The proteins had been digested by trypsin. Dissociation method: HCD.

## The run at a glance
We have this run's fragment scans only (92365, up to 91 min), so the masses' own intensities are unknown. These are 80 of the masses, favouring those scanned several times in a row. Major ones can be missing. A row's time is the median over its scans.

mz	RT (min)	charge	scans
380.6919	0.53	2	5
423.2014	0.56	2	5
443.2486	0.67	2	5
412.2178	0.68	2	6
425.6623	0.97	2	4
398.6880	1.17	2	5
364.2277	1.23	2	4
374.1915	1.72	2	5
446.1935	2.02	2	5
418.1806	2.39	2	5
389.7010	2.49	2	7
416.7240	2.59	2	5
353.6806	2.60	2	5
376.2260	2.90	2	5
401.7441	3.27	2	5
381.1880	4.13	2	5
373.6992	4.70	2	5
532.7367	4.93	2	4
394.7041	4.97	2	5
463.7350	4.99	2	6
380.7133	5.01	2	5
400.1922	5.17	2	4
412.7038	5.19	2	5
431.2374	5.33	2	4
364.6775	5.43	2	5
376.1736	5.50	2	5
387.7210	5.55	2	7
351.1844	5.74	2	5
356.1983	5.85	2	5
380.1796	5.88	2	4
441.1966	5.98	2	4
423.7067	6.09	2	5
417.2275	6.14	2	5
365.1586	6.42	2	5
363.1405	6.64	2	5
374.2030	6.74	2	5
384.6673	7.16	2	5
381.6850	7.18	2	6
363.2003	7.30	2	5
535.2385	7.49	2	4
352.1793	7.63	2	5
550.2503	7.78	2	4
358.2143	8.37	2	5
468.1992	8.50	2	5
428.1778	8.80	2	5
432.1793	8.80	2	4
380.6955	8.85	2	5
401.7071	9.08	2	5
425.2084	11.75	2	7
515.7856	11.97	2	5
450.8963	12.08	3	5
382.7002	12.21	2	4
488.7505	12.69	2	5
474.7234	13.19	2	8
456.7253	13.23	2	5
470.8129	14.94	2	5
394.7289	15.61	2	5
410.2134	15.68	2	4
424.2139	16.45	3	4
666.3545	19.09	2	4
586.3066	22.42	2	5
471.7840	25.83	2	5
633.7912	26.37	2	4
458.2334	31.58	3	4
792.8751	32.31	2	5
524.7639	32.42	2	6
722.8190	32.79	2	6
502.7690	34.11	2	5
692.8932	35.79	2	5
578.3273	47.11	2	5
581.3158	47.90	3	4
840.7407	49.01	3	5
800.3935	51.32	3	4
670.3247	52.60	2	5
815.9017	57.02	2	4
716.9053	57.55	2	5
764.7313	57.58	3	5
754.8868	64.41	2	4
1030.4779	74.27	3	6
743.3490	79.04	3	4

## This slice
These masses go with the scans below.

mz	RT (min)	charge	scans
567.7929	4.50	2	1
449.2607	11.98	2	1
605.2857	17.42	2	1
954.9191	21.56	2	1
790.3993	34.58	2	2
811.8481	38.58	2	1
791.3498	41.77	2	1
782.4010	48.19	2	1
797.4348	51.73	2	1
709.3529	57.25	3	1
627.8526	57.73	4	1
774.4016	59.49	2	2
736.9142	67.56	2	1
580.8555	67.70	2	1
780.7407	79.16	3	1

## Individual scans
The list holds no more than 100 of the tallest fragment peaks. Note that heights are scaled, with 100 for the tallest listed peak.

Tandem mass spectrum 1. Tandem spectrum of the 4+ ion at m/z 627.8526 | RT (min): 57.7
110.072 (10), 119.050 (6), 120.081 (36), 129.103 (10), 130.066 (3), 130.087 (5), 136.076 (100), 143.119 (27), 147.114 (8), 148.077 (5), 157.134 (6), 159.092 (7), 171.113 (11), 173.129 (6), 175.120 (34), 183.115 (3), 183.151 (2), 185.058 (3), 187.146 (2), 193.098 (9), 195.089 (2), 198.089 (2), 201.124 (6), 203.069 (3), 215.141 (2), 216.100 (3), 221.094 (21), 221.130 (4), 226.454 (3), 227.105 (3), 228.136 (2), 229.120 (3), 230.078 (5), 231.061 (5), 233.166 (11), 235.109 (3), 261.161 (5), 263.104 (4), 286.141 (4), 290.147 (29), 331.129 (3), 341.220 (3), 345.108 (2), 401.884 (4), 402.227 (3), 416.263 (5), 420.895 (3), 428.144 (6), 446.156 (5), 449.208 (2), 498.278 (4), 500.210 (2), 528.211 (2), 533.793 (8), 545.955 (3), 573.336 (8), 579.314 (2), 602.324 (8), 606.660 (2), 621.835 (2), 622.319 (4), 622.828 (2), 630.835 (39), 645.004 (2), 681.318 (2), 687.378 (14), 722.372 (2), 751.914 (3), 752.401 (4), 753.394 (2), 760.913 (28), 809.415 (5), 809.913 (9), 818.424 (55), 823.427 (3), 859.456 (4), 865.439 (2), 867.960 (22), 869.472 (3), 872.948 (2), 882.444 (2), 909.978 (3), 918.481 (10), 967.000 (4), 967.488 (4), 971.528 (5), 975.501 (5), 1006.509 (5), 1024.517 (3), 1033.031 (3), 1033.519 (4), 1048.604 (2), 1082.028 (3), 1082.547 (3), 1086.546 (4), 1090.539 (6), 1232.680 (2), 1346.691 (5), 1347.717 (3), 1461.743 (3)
Ranking: no peptide assigned

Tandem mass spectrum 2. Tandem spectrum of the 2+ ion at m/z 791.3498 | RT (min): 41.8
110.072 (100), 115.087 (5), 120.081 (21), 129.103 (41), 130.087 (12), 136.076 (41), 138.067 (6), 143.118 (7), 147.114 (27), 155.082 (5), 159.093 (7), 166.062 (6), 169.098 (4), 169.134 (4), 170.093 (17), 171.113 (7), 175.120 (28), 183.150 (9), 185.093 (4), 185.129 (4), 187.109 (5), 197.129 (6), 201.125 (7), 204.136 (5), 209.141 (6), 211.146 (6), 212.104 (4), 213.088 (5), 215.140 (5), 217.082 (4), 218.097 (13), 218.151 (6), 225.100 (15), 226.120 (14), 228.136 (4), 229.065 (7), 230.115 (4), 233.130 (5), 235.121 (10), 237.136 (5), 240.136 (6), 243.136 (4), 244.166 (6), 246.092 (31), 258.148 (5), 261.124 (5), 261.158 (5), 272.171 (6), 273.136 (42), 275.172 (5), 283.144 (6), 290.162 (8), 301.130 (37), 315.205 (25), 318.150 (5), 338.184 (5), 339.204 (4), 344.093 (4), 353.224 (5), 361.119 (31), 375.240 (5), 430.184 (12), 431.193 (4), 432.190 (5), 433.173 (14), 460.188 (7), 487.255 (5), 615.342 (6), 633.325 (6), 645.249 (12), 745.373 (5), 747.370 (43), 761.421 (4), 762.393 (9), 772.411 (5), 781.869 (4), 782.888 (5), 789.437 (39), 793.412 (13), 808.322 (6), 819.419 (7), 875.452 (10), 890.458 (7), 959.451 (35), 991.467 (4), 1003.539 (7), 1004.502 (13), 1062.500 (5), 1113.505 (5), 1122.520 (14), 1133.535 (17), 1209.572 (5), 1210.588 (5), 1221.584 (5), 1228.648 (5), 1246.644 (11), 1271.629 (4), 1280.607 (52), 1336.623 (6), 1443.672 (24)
Ranking:
- NMDVYPDPYGDPAK: confident, 99%
Ions assigned: 747.370: y7 | 129.103: y1-H2O | 136.076: imm(Y) | 959.451: y9 | 361.119: b3 | 246.092: b2 | 147.114: y1 | 315.205: y3 | 1122.520: y10 | 433.173: int(DPYG) | 218.097: a2 | 130.087: y1-NH3 | 201.125: y2-NH3 | 229.065: b2-NH3 | 460.188: b4 | 218.151: y2 | 1336.623: y12 | 487.255: y5 | 1221.584: y11 | 432.190: a4 | 344.093: b3-NH3

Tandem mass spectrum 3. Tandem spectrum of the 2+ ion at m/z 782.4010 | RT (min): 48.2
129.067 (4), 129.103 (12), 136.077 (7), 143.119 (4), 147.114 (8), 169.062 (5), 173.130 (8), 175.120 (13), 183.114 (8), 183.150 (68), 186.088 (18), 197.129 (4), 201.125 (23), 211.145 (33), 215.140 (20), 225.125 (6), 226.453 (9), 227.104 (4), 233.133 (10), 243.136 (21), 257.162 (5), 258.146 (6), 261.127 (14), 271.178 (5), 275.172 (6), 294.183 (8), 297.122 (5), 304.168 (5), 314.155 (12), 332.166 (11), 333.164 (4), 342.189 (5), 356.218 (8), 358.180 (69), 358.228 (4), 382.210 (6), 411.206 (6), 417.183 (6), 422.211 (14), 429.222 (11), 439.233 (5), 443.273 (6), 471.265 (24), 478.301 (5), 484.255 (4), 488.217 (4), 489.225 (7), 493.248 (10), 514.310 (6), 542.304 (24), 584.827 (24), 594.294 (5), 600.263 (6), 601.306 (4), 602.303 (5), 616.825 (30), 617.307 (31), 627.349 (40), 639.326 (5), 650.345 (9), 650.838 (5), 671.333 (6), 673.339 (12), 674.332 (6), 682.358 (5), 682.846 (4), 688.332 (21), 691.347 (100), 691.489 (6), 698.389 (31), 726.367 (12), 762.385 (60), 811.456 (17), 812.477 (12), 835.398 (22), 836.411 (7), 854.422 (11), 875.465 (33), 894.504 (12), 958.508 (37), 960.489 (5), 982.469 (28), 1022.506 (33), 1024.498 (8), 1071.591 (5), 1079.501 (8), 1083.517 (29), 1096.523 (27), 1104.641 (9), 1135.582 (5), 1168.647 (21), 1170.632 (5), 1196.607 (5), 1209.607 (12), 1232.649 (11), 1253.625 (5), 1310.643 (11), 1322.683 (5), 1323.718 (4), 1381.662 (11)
Ranking:
- LSMPIMISPTAM[+15.9949]QK: confident, 99%
Ions assigned: 691.347: y6 | 627.349: y6-CH4SO | 958.508: y9-CH4SO | 1022.506: y9 | 616.825: y11^2 | 542.304: b5 | 584.827: y11-CH4SO^2 | 201.125: b2 | 1168.647: y11-CH4SO | 422.211: y3 | 314.155: b3-H2O | 129.103: y1-H2O | 673.339: b6 | 332.166: b3 | 429.222: b4 | 1232.649: y11 | 493.248: y4 | 650.345: y12-CH4SO^2 | 173.130: a2 | 147.114: y1 | 183.114: b2-H2O | 258.146: y2-NH3 | 514.310: a5 | 275.172: y2 | 417.183: int(PTAM[+15.9949]) | 674.332: y6-NH3 | 411.206: b4-H2O | 1071.591: y10-CH4SO | 342.189: int(MPI) | 257.162: y2-H2O | 594.294: y5 | 1135.582: y10 | 304.168: a3 | 682.358: y12^2

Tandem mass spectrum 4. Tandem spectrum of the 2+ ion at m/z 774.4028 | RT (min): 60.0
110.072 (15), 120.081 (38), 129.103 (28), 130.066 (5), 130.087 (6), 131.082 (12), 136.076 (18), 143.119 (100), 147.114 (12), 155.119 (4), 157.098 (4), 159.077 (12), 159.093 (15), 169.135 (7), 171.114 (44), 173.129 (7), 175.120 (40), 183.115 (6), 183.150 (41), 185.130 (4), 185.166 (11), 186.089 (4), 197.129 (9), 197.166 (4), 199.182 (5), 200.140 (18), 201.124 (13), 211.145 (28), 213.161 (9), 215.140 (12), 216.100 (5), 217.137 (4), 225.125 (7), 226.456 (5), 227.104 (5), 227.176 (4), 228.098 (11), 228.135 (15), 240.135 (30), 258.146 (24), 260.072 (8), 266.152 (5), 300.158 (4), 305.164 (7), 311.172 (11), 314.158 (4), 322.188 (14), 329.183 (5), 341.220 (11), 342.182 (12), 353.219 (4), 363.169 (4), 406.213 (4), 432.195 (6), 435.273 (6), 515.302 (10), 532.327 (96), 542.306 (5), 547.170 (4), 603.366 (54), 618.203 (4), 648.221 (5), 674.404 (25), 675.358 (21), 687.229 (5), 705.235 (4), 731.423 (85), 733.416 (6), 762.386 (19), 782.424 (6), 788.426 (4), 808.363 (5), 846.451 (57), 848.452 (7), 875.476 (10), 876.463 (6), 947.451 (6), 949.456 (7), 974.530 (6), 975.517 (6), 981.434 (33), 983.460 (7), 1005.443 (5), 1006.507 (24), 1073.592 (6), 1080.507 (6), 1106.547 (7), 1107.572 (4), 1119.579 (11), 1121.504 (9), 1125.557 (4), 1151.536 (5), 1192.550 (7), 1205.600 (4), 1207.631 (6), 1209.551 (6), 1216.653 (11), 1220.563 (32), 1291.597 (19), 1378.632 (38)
Compared with scan 3, the neutral mass is about 16.00 Da lighter. The peaks in common include scan 3's b2, b5 and y1. Shifted by that mass: that scan's y3 to 406.213, y6 to 675.358, y9 to 1006.507, y10 to 1119.579, y11 to 1216.653.
Ranking:
- LSMPIMISPTAMQK: probable, 90%
Ions assigned: 129.103: y1-H2O | 258.146: y2-NH3 | 1006.507: y9 | 675.358: y6 | 762.386: y7 | 201.124: b2 | 147.114: y1 | 1119.579: y10 | 1216.653: y11 | 875.476: y8 | 173.129: a2 | 130.087: y1-NH3 | 183.115: b2-H2O | 542.306: b5 | 314.158: b3-H2O | 406.213: y3

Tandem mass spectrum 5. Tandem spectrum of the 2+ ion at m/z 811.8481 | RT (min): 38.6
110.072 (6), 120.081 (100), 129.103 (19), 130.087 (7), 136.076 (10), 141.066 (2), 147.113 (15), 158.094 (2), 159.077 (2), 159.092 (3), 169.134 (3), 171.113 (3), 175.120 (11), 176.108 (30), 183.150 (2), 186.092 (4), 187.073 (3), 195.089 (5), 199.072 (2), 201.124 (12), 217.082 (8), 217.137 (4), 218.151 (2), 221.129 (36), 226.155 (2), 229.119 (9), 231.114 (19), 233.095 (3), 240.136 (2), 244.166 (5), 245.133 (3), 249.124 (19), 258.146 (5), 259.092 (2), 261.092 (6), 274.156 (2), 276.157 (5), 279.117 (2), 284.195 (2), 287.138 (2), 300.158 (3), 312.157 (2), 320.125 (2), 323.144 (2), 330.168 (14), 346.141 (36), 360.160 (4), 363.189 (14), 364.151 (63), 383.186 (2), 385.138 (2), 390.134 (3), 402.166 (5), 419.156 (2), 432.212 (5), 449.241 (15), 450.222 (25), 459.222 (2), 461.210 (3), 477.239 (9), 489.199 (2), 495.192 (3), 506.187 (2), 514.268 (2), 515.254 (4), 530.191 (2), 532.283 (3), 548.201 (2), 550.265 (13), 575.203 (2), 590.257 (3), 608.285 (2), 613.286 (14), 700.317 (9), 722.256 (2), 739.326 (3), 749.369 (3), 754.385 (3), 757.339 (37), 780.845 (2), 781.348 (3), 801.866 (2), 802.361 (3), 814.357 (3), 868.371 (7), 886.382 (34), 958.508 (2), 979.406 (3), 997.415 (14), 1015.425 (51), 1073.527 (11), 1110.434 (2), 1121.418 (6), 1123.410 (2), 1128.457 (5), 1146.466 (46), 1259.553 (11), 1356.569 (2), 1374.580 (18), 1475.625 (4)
Ranking:
- FTDLMEEGSYSSEK: confident, 99%
Ions assigned: 120.081: imm(F) | 364.151: b3 | 1015.425: y9 | 1146.466: y10 | 757.339: y7 | 346.141: b3-H2O | 221.129: a2 | 886.382: y8 | 450.222: y4 | 249.124: b2 | 231.114: b2-H2O | 129.103: y1-H2O | 1374.580: y12 | 449.241: a4 | 147.113: y1 | 363.189: y3 | 997.415: y9-H2O | 613.286: y5 | 330.168: int(TDL) | 201.124: int(DL-CO) | 1259.553: y11 | 136.076: imm(Y) | 700.317: y6 | 477.239: b4 | 229.119: int(DL) | 217.082: int(TD) | 868.371: y8-H2O | 130.087: y1-NH3 | 261.092: int(ME) | 258.146: y2-H2O | 1128.457: y10-H2O | 276.157: y2 | 432.212: y4-H2O | 360.160: int(DLM) | 217.137: int(LM-CO) | 1475.625: y13 | 245.133: int(LM) | 390.134: int(MEE) | 739.326: y7-H2O | 187.073: int(EG) | 461.210: int(TDLM) | 233.095: int(ME-CO) | 1356.569: y12-H2O | 199.072: int(TD-H2O) | 459.222: b4-H2O | 159.077: int(EG-CO) | 312.157: int(TDL-H2O) | 259.092: int(EE)

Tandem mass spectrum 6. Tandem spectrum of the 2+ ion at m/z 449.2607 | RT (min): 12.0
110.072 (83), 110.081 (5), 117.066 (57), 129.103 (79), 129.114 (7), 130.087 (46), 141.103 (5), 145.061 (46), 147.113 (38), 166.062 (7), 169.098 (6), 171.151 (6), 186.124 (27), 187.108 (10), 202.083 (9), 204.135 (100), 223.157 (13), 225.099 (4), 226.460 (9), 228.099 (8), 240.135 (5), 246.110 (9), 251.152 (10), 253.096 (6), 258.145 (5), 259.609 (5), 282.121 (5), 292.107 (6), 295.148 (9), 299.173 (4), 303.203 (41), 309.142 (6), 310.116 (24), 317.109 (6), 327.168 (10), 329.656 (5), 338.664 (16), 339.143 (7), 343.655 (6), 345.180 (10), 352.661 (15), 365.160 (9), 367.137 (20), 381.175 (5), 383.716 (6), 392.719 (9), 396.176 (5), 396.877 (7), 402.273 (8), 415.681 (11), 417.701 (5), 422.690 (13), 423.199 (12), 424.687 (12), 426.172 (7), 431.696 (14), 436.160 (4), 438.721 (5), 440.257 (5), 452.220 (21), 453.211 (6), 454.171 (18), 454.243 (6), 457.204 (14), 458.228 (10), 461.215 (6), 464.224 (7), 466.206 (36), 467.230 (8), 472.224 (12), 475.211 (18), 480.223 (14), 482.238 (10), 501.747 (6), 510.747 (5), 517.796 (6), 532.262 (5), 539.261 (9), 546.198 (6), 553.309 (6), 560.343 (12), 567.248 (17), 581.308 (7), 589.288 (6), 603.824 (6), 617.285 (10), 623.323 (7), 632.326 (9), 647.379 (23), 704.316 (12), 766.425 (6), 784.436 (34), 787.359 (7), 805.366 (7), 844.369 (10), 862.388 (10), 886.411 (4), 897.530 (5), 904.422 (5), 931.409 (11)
Ranking:
- IHSGTVVGK: confident, 99%
Ions assigned: 204.135: y2 | 110.072: imm(H) | 129.103: y1-H2O | 130.087: y1-NH3 | 303.203: y3 | 147.113: y1 | 784.436: y8 | 186.124: y2-H2O | 647.379: y7 | 223.157: a2 | 560.343: y6 | 187.108: y2-NH3 | 251.152: b2 | 345.180: int(SGTV) | 246.110: int(SGT) | 392.719: y8^2 | 402.273: y4 | 228.099: int(SGT-H2O) | 766.425: y8-H2O | 383.716: y8-H2O^2 | 282.121: int(HSG) | 240.135: int(GTV-H2O) | 440.257: precursor-H2O^2 | 258.145: int(GTV)

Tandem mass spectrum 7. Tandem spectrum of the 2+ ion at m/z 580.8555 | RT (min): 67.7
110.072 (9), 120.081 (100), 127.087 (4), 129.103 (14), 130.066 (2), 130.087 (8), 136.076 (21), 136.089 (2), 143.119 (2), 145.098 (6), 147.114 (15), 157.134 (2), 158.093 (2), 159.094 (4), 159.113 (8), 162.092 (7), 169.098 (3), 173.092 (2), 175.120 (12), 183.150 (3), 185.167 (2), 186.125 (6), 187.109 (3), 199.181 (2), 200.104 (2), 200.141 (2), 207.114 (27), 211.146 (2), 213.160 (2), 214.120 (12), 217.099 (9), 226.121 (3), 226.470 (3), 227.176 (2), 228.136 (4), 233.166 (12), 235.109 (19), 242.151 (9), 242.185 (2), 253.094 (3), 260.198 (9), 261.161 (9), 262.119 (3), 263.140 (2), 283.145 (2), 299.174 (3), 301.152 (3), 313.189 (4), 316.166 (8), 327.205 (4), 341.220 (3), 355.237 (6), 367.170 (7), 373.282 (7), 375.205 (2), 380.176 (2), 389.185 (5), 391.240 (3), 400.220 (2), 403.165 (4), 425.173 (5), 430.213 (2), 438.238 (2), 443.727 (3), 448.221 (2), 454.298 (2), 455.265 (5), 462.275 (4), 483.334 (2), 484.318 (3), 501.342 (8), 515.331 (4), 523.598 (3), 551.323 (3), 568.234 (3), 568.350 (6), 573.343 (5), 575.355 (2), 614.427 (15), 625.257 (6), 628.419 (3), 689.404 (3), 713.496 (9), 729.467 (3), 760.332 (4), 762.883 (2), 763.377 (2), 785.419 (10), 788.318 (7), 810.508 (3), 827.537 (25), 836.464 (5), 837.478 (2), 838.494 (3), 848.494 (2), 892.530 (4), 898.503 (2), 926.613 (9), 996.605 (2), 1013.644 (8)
Ranking:
- FSVNVLQLLK: confident, 99%
Ions assigned: 120.081: imm(F) | 207.114: a2 | 827.537: y7 | 235.109: b2 | 147.114: y1 | 614.427: y5 | 129.103: y1-H2O | 214.120: int(VN) | 260.198: y2 | 217.099: b2-H2O | 242.151: int(LQ) | 926.613: y8 | 713.496: y6 | 501.342: y4 | 159.113: int(SV-CO) | 1013.644: y9 | 316.166: b3-H2O | 130.087: y1-NH3 | 373.282: y3 | 355.237: int(LQL) | 186.125: int(VN-CO) | 455.265: int(NVLQ) | 327.205: int(NVL) | 313.189: int(VNV) | 341.220: int(VLQ) | 169.098: int(SV-H2O) | 484.318: y4-NH3 | 301.152: int(SVN) | 810.508: y7-NH3 | 187.109: int(SV) | 448.221: b4 | 185.167: int(VL-CO) | 400.220: int(SVNV) | 199.181: int(LL-CO) | 483.334: y4-H2O | 213.160: int(VL) | 430.213: b4-H2O | 242.185: y2-H2O | 227.176: int(LL)

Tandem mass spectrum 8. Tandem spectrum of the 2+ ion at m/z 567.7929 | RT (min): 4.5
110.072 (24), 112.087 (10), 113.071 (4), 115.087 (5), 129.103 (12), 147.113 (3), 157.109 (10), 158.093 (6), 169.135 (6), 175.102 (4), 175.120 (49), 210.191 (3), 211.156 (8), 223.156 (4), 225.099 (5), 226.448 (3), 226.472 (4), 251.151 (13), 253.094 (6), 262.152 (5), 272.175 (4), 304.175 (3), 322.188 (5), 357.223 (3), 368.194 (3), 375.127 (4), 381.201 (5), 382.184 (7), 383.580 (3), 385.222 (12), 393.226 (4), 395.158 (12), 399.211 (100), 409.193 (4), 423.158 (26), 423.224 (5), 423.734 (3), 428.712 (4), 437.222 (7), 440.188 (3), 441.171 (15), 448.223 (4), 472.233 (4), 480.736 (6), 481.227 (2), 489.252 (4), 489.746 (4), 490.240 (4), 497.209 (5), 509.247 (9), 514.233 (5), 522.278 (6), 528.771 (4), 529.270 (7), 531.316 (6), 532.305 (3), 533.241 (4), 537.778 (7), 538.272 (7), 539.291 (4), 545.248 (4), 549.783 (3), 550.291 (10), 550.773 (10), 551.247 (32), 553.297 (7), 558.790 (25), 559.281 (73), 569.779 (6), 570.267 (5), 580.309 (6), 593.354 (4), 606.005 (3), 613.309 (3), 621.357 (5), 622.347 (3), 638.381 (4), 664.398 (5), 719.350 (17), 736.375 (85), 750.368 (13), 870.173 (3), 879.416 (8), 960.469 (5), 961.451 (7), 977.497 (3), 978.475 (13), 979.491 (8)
Ranking:
- RVEHVDHSR: confident, 99%
Ions assigned: 399.211: y3 | 736.375: b6 | 559.281: precursor-NH3^2 | 175.120: y1 | 558.790: precursor-H2O^2 | 110.072: imm(H) | 719.350: b6-NH3 | 978.475: y8 | 750.368: y6 | 385.222: b3 | 112.087: imm(R-NH3) | 157.109: y1-H2O | 879.416: y7 | 382.184: y3-NH3 | 437.222: b7^2 | 961.451: y8-NH3 | 480.736: b8^2 | 522.278: b4 | 253.094: int(DH) | 158.093: y1-NH3 | 381.201: y3-H2O | 225.099: int(HS) | 262.152: y2 | 960.469: b8 | 621.357: b5 | 497.209: y4-NH3 | 514.233: y4 | 489.746: y8^2 | 593.354: a5 | 428.712: b7-NH3^2 | 613.309: y5 | 368.194: b3-NH3 | 357.223: a3 | 481.227: y8-NH3^2

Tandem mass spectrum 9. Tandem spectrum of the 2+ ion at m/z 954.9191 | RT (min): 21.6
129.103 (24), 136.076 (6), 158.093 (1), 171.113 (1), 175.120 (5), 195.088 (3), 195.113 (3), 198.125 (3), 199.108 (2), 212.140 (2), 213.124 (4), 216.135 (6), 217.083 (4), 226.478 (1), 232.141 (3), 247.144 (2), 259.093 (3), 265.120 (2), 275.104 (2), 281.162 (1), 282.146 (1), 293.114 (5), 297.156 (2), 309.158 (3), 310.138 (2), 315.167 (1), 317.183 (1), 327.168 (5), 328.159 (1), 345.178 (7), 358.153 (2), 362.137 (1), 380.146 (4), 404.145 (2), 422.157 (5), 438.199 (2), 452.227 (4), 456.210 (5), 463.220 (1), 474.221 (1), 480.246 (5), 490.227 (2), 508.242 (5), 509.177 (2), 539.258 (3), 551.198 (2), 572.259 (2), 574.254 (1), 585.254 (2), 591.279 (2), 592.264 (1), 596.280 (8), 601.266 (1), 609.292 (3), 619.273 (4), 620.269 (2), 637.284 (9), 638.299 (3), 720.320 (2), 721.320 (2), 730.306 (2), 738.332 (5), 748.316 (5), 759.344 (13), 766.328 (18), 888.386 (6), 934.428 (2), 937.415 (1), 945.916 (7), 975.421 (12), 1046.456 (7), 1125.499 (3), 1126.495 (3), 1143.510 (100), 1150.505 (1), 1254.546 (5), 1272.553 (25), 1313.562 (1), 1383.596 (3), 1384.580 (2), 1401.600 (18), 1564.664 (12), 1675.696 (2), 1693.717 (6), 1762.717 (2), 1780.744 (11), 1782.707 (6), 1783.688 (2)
Ranking:
- KSEYEEPASEYGSGYGR: confident, 99%
Ions assigned: 1143.510: y11 | 1272.553: y12 | 1401.600: y13 | 766.328: b6 | 759.344: y7 | 1564.664: y14 | 975.421: y9 | 1780.744: y16 | 637.284: b5 | 596.280: y6 | 945.916: precursor-H2O^2 | 345.178: b3 | 1046.456: y10 | 1693.717: y15 | 888.386: y8 | 216.135: b2 | 136.076: imm(Y) | 293.114: int(EY) | 327.168: b3-H2O | 175.120: y1 | 748.316: b6-H2O | 480.246: a4 | 738.332: a6 | 422.157: int(EYE) | 1254.546: y12-H2O | 508.242: b4 | 380.146: int(SEY) | 619.273: b5-H2O | 217.083: int(SE) | 452.227: y4 | 1126.495: y11-NH3 | 259.093: int(EE) | 198.125: b2-H2O | 1125.499: y11-H2O | 1383.596: y13-H2O | 609.292: a5 | 232.141: y2 | 539.258: y5 | 572.259: y11^2 | 1384.580: y13-NH3 | 265.120: int(EY-CO) | 934.428: b8 | 490.227: b4-H2O | 404.145: int(EYE-H2O) | 551.198: int(EYEE) | 199.108: b2-NH3 | 1675.696: y15-H2O | 275.104: int(EY-H2O) | 1762.717: y16-H2O | 1150.505: b10 | 317.183: a3 | 362.137: int(SEY-H2O) | 158.093: y1-NH3 | 1313.562: b11

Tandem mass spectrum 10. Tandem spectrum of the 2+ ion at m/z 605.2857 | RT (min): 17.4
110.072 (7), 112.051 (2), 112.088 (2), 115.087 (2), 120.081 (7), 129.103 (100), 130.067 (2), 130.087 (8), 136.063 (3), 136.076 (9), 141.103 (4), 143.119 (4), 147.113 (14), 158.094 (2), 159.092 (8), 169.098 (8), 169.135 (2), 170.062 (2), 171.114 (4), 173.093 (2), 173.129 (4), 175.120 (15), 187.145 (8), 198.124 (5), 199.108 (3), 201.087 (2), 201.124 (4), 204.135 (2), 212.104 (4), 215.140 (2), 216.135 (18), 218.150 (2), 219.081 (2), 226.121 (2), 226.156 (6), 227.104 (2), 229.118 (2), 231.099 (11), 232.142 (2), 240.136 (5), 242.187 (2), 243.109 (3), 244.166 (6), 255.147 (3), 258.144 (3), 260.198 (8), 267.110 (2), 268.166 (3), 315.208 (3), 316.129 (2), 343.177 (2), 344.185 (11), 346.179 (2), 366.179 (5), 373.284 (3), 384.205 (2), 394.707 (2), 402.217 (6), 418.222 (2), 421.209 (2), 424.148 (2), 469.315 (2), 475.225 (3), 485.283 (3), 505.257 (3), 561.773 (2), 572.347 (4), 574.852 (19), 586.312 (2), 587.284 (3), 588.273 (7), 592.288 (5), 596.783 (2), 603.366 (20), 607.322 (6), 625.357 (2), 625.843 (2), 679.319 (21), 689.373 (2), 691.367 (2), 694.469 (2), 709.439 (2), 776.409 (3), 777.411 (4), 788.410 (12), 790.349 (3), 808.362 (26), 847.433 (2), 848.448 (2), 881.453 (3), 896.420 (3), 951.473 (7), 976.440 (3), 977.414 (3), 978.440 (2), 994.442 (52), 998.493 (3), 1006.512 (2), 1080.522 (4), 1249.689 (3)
Ranking:
- SKWESSSWGR: confident, 99%
Ions assigned: 994.442: y8 | 808.362: y7 | 679.319: y6 | 216.135: b2 | 175.120: y1 | 159.092: imm(W) | 402.217: b3 | 592.288: y5 | 198.124: b2-H2O | 199.108: b2-NH3 | 790.349: y7-H2O | 505.257: y4 | 977.414: y8-NH3 | 976.440: y8-H2O | 112.088: imm(R-NH3) | 158.094: y1-NH3 | 418.222: y3 | 978.440: b8 | 384.205: b3-H2O | 561.773: y9^2 | 596.783: precursor-NH3^2 | 232.142: y2

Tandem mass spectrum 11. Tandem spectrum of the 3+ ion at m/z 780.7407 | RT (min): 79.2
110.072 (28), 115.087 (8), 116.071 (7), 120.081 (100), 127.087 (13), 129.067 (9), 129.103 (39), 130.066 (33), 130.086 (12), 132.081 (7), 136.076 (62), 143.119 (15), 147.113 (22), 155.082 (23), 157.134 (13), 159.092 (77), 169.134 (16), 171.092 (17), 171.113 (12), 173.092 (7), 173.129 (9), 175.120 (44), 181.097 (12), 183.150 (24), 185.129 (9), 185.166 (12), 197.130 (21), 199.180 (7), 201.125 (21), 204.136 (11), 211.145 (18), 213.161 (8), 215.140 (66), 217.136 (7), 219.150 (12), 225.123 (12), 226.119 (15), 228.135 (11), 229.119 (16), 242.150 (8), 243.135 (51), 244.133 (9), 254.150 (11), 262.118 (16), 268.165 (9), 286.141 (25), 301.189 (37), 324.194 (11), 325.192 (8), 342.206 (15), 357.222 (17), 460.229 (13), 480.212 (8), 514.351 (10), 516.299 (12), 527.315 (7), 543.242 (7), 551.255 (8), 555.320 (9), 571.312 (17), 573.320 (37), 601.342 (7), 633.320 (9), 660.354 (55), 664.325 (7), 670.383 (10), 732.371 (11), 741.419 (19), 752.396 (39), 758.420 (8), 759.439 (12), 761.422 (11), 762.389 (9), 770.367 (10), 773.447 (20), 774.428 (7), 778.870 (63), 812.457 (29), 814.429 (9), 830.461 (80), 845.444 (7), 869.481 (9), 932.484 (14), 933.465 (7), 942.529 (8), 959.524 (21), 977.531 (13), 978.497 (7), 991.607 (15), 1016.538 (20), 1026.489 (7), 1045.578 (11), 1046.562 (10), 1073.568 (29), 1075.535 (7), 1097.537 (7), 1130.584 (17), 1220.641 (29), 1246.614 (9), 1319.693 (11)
Ranking:
- VEGVGIIGGDEALNWGLSGPMLR: confident, 99%
Ions assigned: 830.461: y8 | 159.092: imm(W) | 660.354: y6 | 175.120: y1 | 573.320: y5 | 812.457: y8-H2O | 286.141: b3 | 201.125: a2 | 773.447: y7 | 1016.538: y9 | 1130.584: y10 | 229.119: b2 | 516.299: y4 | 228.135: int(IGG) | 555.320: b6 | 978.497: y19^2

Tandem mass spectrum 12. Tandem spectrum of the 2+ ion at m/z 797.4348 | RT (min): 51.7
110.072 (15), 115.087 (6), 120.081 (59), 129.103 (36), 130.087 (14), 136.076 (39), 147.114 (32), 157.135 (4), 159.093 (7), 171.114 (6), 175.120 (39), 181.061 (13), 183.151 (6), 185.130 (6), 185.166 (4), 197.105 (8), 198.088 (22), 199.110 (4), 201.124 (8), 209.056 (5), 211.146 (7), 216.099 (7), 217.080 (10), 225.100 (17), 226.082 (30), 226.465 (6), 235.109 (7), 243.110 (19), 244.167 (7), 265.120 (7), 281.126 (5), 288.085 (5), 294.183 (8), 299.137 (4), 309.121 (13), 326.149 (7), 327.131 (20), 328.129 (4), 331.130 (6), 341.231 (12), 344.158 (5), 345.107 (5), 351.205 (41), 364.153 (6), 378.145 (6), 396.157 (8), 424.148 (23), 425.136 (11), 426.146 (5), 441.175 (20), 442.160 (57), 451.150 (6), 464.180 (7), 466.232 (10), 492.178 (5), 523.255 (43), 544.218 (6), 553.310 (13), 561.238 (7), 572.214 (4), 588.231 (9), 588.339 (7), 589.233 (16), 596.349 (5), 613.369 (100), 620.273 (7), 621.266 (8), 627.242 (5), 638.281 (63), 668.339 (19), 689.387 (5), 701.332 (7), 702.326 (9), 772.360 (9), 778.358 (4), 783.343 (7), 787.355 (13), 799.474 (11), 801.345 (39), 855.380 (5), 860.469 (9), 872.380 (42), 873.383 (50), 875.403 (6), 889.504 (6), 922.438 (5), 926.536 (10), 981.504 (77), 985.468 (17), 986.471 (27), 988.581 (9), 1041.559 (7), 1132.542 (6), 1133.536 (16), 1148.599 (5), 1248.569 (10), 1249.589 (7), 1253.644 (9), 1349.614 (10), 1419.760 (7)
Ranking:
- ALRPDDVVDPLLDR: probable, 90%
Ions assigned: 613.369: y5 | 981.504: b9 | 175.120: y1 | 668.339: b6 | 553.310: b5 | 341.231: b3 | 926.536: y8 | 1253.644: y11 | 1041.559: y9 | 1419.760: b13 | 185.130: b2 | 596.349: y5-NH3 | 157.135: a2

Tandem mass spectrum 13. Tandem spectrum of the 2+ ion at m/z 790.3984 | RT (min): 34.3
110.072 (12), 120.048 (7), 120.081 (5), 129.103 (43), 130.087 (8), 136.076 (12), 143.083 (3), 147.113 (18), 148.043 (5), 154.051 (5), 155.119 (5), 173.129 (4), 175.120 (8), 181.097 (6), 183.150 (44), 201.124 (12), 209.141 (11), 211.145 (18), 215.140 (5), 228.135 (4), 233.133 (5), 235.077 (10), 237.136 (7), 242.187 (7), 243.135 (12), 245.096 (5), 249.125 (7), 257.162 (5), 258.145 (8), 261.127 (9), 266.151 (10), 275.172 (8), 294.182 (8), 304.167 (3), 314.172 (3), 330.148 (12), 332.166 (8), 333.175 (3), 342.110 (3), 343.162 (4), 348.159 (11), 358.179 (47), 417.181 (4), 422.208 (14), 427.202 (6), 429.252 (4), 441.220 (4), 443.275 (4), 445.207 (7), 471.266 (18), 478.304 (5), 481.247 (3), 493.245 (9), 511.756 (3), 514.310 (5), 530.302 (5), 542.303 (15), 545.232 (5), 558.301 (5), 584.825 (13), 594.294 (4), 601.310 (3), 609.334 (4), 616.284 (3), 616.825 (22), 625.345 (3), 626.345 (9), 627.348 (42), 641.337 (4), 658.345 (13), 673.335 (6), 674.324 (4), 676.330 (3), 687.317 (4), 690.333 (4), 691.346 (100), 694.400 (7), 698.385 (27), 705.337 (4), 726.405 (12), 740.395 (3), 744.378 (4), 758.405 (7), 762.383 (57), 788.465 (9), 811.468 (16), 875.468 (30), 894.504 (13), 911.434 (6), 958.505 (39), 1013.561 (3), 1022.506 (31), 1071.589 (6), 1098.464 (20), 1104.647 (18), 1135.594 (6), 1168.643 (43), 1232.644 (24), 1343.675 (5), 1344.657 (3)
Compared with scan 3, the neutral mass is about 15.99 Da heavier. Recurring here: that scan's y3, y4, y5, y6, y9, y10, y11 and y11^2. Moved by the same mass: that scan's b3 to 348.159, b5 to 558.301.
Ranking:
- LSM[+15.9949]PIMISPTAM[+15.9949]QK: probable, 95%
Ions assigned: 691.346: y6 | 358.179: int(M[+15.9949]PI) | 1168.643: y11-CH4SO | 129.103: y1-H2O | 627.348: y6-CH4SO | 958.505: y9-CH4SO | 1022.506: y9 | 1232.644: y11 | 616.825: y11^2 | 147.113: y1 | 542.303: int(PIMIS) | 422.208: y3 | 584.825: y11-CH4SO^2 | 330.148: b3-H2O | 201.124: b2 | 348.159: b3 | 493.245: y4 | 130.087: y1-NH3 | 275.172: y2 | 258.145: y2-NH3 | 332.166: int(MIS) | 758.405: precursor-CH4SO^2 | 673.335: y6-H2O | 1071.589: y10-CH4SO | 1135.594: y10 | 427.202: b4-H2O | 257.162: y2-H2O | 558.301: b5 | 530.302: a5 | 674.324: y6-NH3 | 173.129: a2 | 417.181: int(PTAM[+15.9949]) | 594.294: y5 | 511.756: y9^2 | 625.345: b6-CH4SO

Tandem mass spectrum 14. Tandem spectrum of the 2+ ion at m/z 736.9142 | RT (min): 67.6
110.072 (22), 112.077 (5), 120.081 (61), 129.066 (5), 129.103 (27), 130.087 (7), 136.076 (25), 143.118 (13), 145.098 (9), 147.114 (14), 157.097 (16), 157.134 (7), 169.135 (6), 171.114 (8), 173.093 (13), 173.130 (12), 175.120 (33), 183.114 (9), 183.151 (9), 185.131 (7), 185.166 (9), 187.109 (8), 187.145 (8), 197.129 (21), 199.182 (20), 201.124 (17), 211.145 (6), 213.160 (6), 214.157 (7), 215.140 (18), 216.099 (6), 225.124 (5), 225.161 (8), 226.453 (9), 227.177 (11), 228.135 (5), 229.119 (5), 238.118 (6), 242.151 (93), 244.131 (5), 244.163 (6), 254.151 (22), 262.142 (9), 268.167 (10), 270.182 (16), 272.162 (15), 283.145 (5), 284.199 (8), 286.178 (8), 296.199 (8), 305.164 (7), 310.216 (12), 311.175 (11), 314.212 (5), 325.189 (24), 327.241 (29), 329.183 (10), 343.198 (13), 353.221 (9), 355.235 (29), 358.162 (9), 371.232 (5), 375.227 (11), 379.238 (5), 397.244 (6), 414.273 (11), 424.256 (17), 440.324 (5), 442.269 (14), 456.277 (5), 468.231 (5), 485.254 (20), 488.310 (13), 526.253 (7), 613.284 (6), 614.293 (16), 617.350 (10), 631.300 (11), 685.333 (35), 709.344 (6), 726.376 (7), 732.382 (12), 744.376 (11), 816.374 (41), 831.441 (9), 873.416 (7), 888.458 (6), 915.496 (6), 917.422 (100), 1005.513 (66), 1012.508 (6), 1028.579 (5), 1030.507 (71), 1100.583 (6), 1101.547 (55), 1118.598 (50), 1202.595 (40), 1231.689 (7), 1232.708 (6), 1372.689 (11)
Ranking:
- AGLILSSVDELIDK: confident, 99%
Ions assigned: 242.151: b3 | 1005.513: y9 | 1118.598: y10 | 327.241: a4 | 355.235: b4 | 129.103: y1-H2O | 147.114: y1 | 488.310: y4 | 732.382: y6 | 375.227: y3 | 617.350: y5 | 358.162: int(DEL) | 831.441: y7 | 262.142: y2 | 284.199: int(GLI) | 130.087: y1-NH3 | 1231.689: y11 | 214.157: a3 | 1100.583: y10-H2O | 244.131: y2-H2O | 129.066: b2

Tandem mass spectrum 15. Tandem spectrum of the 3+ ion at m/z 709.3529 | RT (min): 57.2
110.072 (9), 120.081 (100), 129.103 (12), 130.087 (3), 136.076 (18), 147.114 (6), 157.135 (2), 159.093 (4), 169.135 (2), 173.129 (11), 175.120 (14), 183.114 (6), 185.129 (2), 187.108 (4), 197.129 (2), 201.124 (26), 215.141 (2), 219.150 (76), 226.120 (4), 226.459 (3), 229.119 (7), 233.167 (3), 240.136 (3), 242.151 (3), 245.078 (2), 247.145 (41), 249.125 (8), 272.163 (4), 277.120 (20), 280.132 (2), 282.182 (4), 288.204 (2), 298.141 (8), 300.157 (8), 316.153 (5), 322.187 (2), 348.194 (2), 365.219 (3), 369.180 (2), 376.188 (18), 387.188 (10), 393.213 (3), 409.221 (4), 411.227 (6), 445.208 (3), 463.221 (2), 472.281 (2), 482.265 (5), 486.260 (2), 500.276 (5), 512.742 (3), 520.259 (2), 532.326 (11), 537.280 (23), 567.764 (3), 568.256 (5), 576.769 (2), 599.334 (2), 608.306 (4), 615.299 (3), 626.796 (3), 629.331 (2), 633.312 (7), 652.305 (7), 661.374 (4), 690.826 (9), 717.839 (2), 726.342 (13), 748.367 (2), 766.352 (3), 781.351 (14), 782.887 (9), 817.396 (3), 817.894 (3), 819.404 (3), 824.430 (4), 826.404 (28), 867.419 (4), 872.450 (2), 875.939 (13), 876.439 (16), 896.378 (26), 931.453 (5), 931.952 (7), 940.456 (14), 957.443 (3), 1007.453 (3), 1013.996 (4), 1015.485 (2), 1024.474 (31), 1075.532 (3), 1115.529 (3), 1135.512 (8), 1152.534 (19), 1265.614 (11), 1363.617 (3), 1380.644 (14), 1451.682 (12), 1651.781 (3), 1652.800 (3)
Ranking:
- VFEVSLADLQKDEDQSFR: probable, 90%
Ions assigned: 120.081: imm(F) | 219.150: a2 | 247.145: b2 | 1024.474: y8 | 826.404: y14^2 | 896.378: y7 | 201.124: int(SL) | 537.280: y4 | 277.120: int(FE) | 1152.534: y9 | 376.188: b3 | 876.439: y15^2+i | 940.456: y16^2 | 781.351: y6 | 175.120: y1 | 1380.644: y11 | 726.342: y12^2 | 875.939: y15^2 | 1451.682: y12 | 1265.614: y10 | 173.129: int(SL-CO) | 387.188: int(SLAD) | 782.887: y13^2 | 690.826: y11^2 | 300.157: int(LAD) | 249.125: int(FE-CO) | 298.141: int(EVS-H2O) | 1135.512: y9-NH3 | 652.305: y5 | 229.119: int(EV) | 633.312: y10^2 | 931.952: y16-NH3^2 | 183.114: int(SL-H2O) | 931.453: y16-H2O^2 | 316.153: int(EVS) | 568.256: y9-NH3^2 | 1013.996: y17^2 | 409.221: y3 | 272.163: int(SLA) | 187.108: int(VS) | 867.419: y15-NH3^2 | 242.151: int(LQ) | 817.894: y14-NH3^2 | 567.764: y9-H2O^2 | 1363.617: y11-NH3 | 512.742: y8^2 | 817.396: y14-H2O^2 | 1007.453: y8-NH3 | 348.194: a3 | 157.135: int(LA-CO) | 322.187: y2 | 245.078: int(DE) | 520.259: y4-NH3 | 576.769: y9^2 | 185.129: int(LA) | 463.221: int(FEVS)

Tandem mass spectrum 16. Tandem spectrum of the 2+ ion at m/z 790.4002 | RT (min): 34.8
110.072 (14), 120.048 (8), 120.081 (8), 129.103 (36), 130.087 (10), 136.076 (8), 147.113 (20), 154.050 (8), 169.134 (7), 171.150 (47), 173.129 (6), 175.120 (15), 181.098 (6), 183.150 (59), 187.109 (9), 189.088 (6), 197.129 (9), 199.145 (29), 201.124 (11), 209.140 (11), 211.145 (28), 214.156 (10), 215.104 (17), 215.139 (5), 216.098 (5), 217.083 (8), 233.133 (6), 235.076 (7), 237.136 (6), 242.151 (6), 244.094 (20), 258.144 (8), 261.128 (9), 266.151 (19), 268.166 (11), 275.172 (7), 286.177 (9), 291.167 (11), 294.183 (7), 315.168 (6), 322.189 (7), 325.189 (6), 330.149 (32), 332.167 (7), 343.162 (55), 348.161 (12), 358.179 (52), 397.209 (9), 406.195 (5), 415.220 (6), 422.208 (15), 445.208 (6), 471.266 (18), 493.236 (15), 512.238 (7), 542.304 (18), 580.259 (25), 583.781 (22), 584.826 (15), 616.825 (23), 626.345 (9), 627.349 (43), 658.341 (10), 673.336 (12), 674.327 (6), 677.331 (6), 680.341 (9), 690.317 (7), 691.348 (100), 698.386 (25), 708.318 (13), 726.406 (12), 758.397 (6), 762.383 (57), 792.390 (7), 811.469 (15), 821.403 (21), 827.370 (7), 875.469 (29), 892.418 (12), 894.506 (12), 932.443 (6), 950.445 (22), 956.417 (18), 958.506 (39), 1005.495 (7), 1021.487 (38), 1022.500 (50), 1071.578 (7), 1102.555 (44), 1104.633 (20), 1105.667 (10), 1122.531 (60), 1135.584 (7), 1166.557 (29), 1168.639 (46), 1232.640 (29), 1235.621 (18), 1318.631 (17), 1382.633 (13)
The same precursor as scan 13. The peaks in common include that scan's y1, y2, y3, y6, y9, y10, y11 and y11^2.
Ranking:
- LSM[+15.9949]PIMISPTAM[+15.9949]QK: confident, 98%
Ions assigned: 691.348: y6 | 358.179: int(M[+15.9949]PI) | 1022.500: y9 | 1168.639: y11-CH4SO | 627.349: y6-CH4SO | 958.506: y9-CH4SO | 129.103: y1-H2O | 330.149: b3-H2O | 1232.640: y11 | 616.825: y11^2 | 147.113: y1 | 542.304: int(PIMIS) | 584.826: y11-CH4SO^2 | 422.208: y3 | 348.161: b3 | 673.336: y6-H2O | 201.124: b2 | 130.087: y1-NH3 | 258.144: y2-NH3 | 275.172: y2 | 1135.584: y10 | 332.167: int(MIS) | 173.129: a2 | 445.208: b4 | 674.327: y6-NH3 | 758.397: precursor-CH4SO^2

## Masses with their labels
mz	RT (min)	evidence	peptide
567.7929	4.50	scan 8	RVEHVDHSR
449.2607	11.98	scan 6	IHSGTVVGK
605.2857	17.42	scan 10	SKWESSSWGR
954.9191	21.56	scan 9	KSEYEEPASEYGSGYGR
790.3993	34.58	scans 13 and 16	LSM[+15.9949]PIMISPTAM[+15.9949]QK
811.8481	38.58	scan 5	FTDLMEEGSYSSEK
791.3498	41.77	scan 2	NMDVYPDPYGDPAK
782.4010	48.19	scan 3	LSMPIMISPTAM[+15.9949]QK
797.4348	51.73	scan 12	ALRPDDVVDPLLDR
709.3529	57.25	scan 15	VFEVSLADLQKDEDQSFR
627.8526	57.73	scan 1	unknown
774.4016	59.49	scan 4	LSMPIMISPTAMQK
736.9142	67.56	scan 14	AGLILSSVDELIDK
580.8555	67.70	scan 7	FSVNVLQLLK
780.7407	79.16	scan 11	VEGVGIIGGDEALNWGLSGPMLR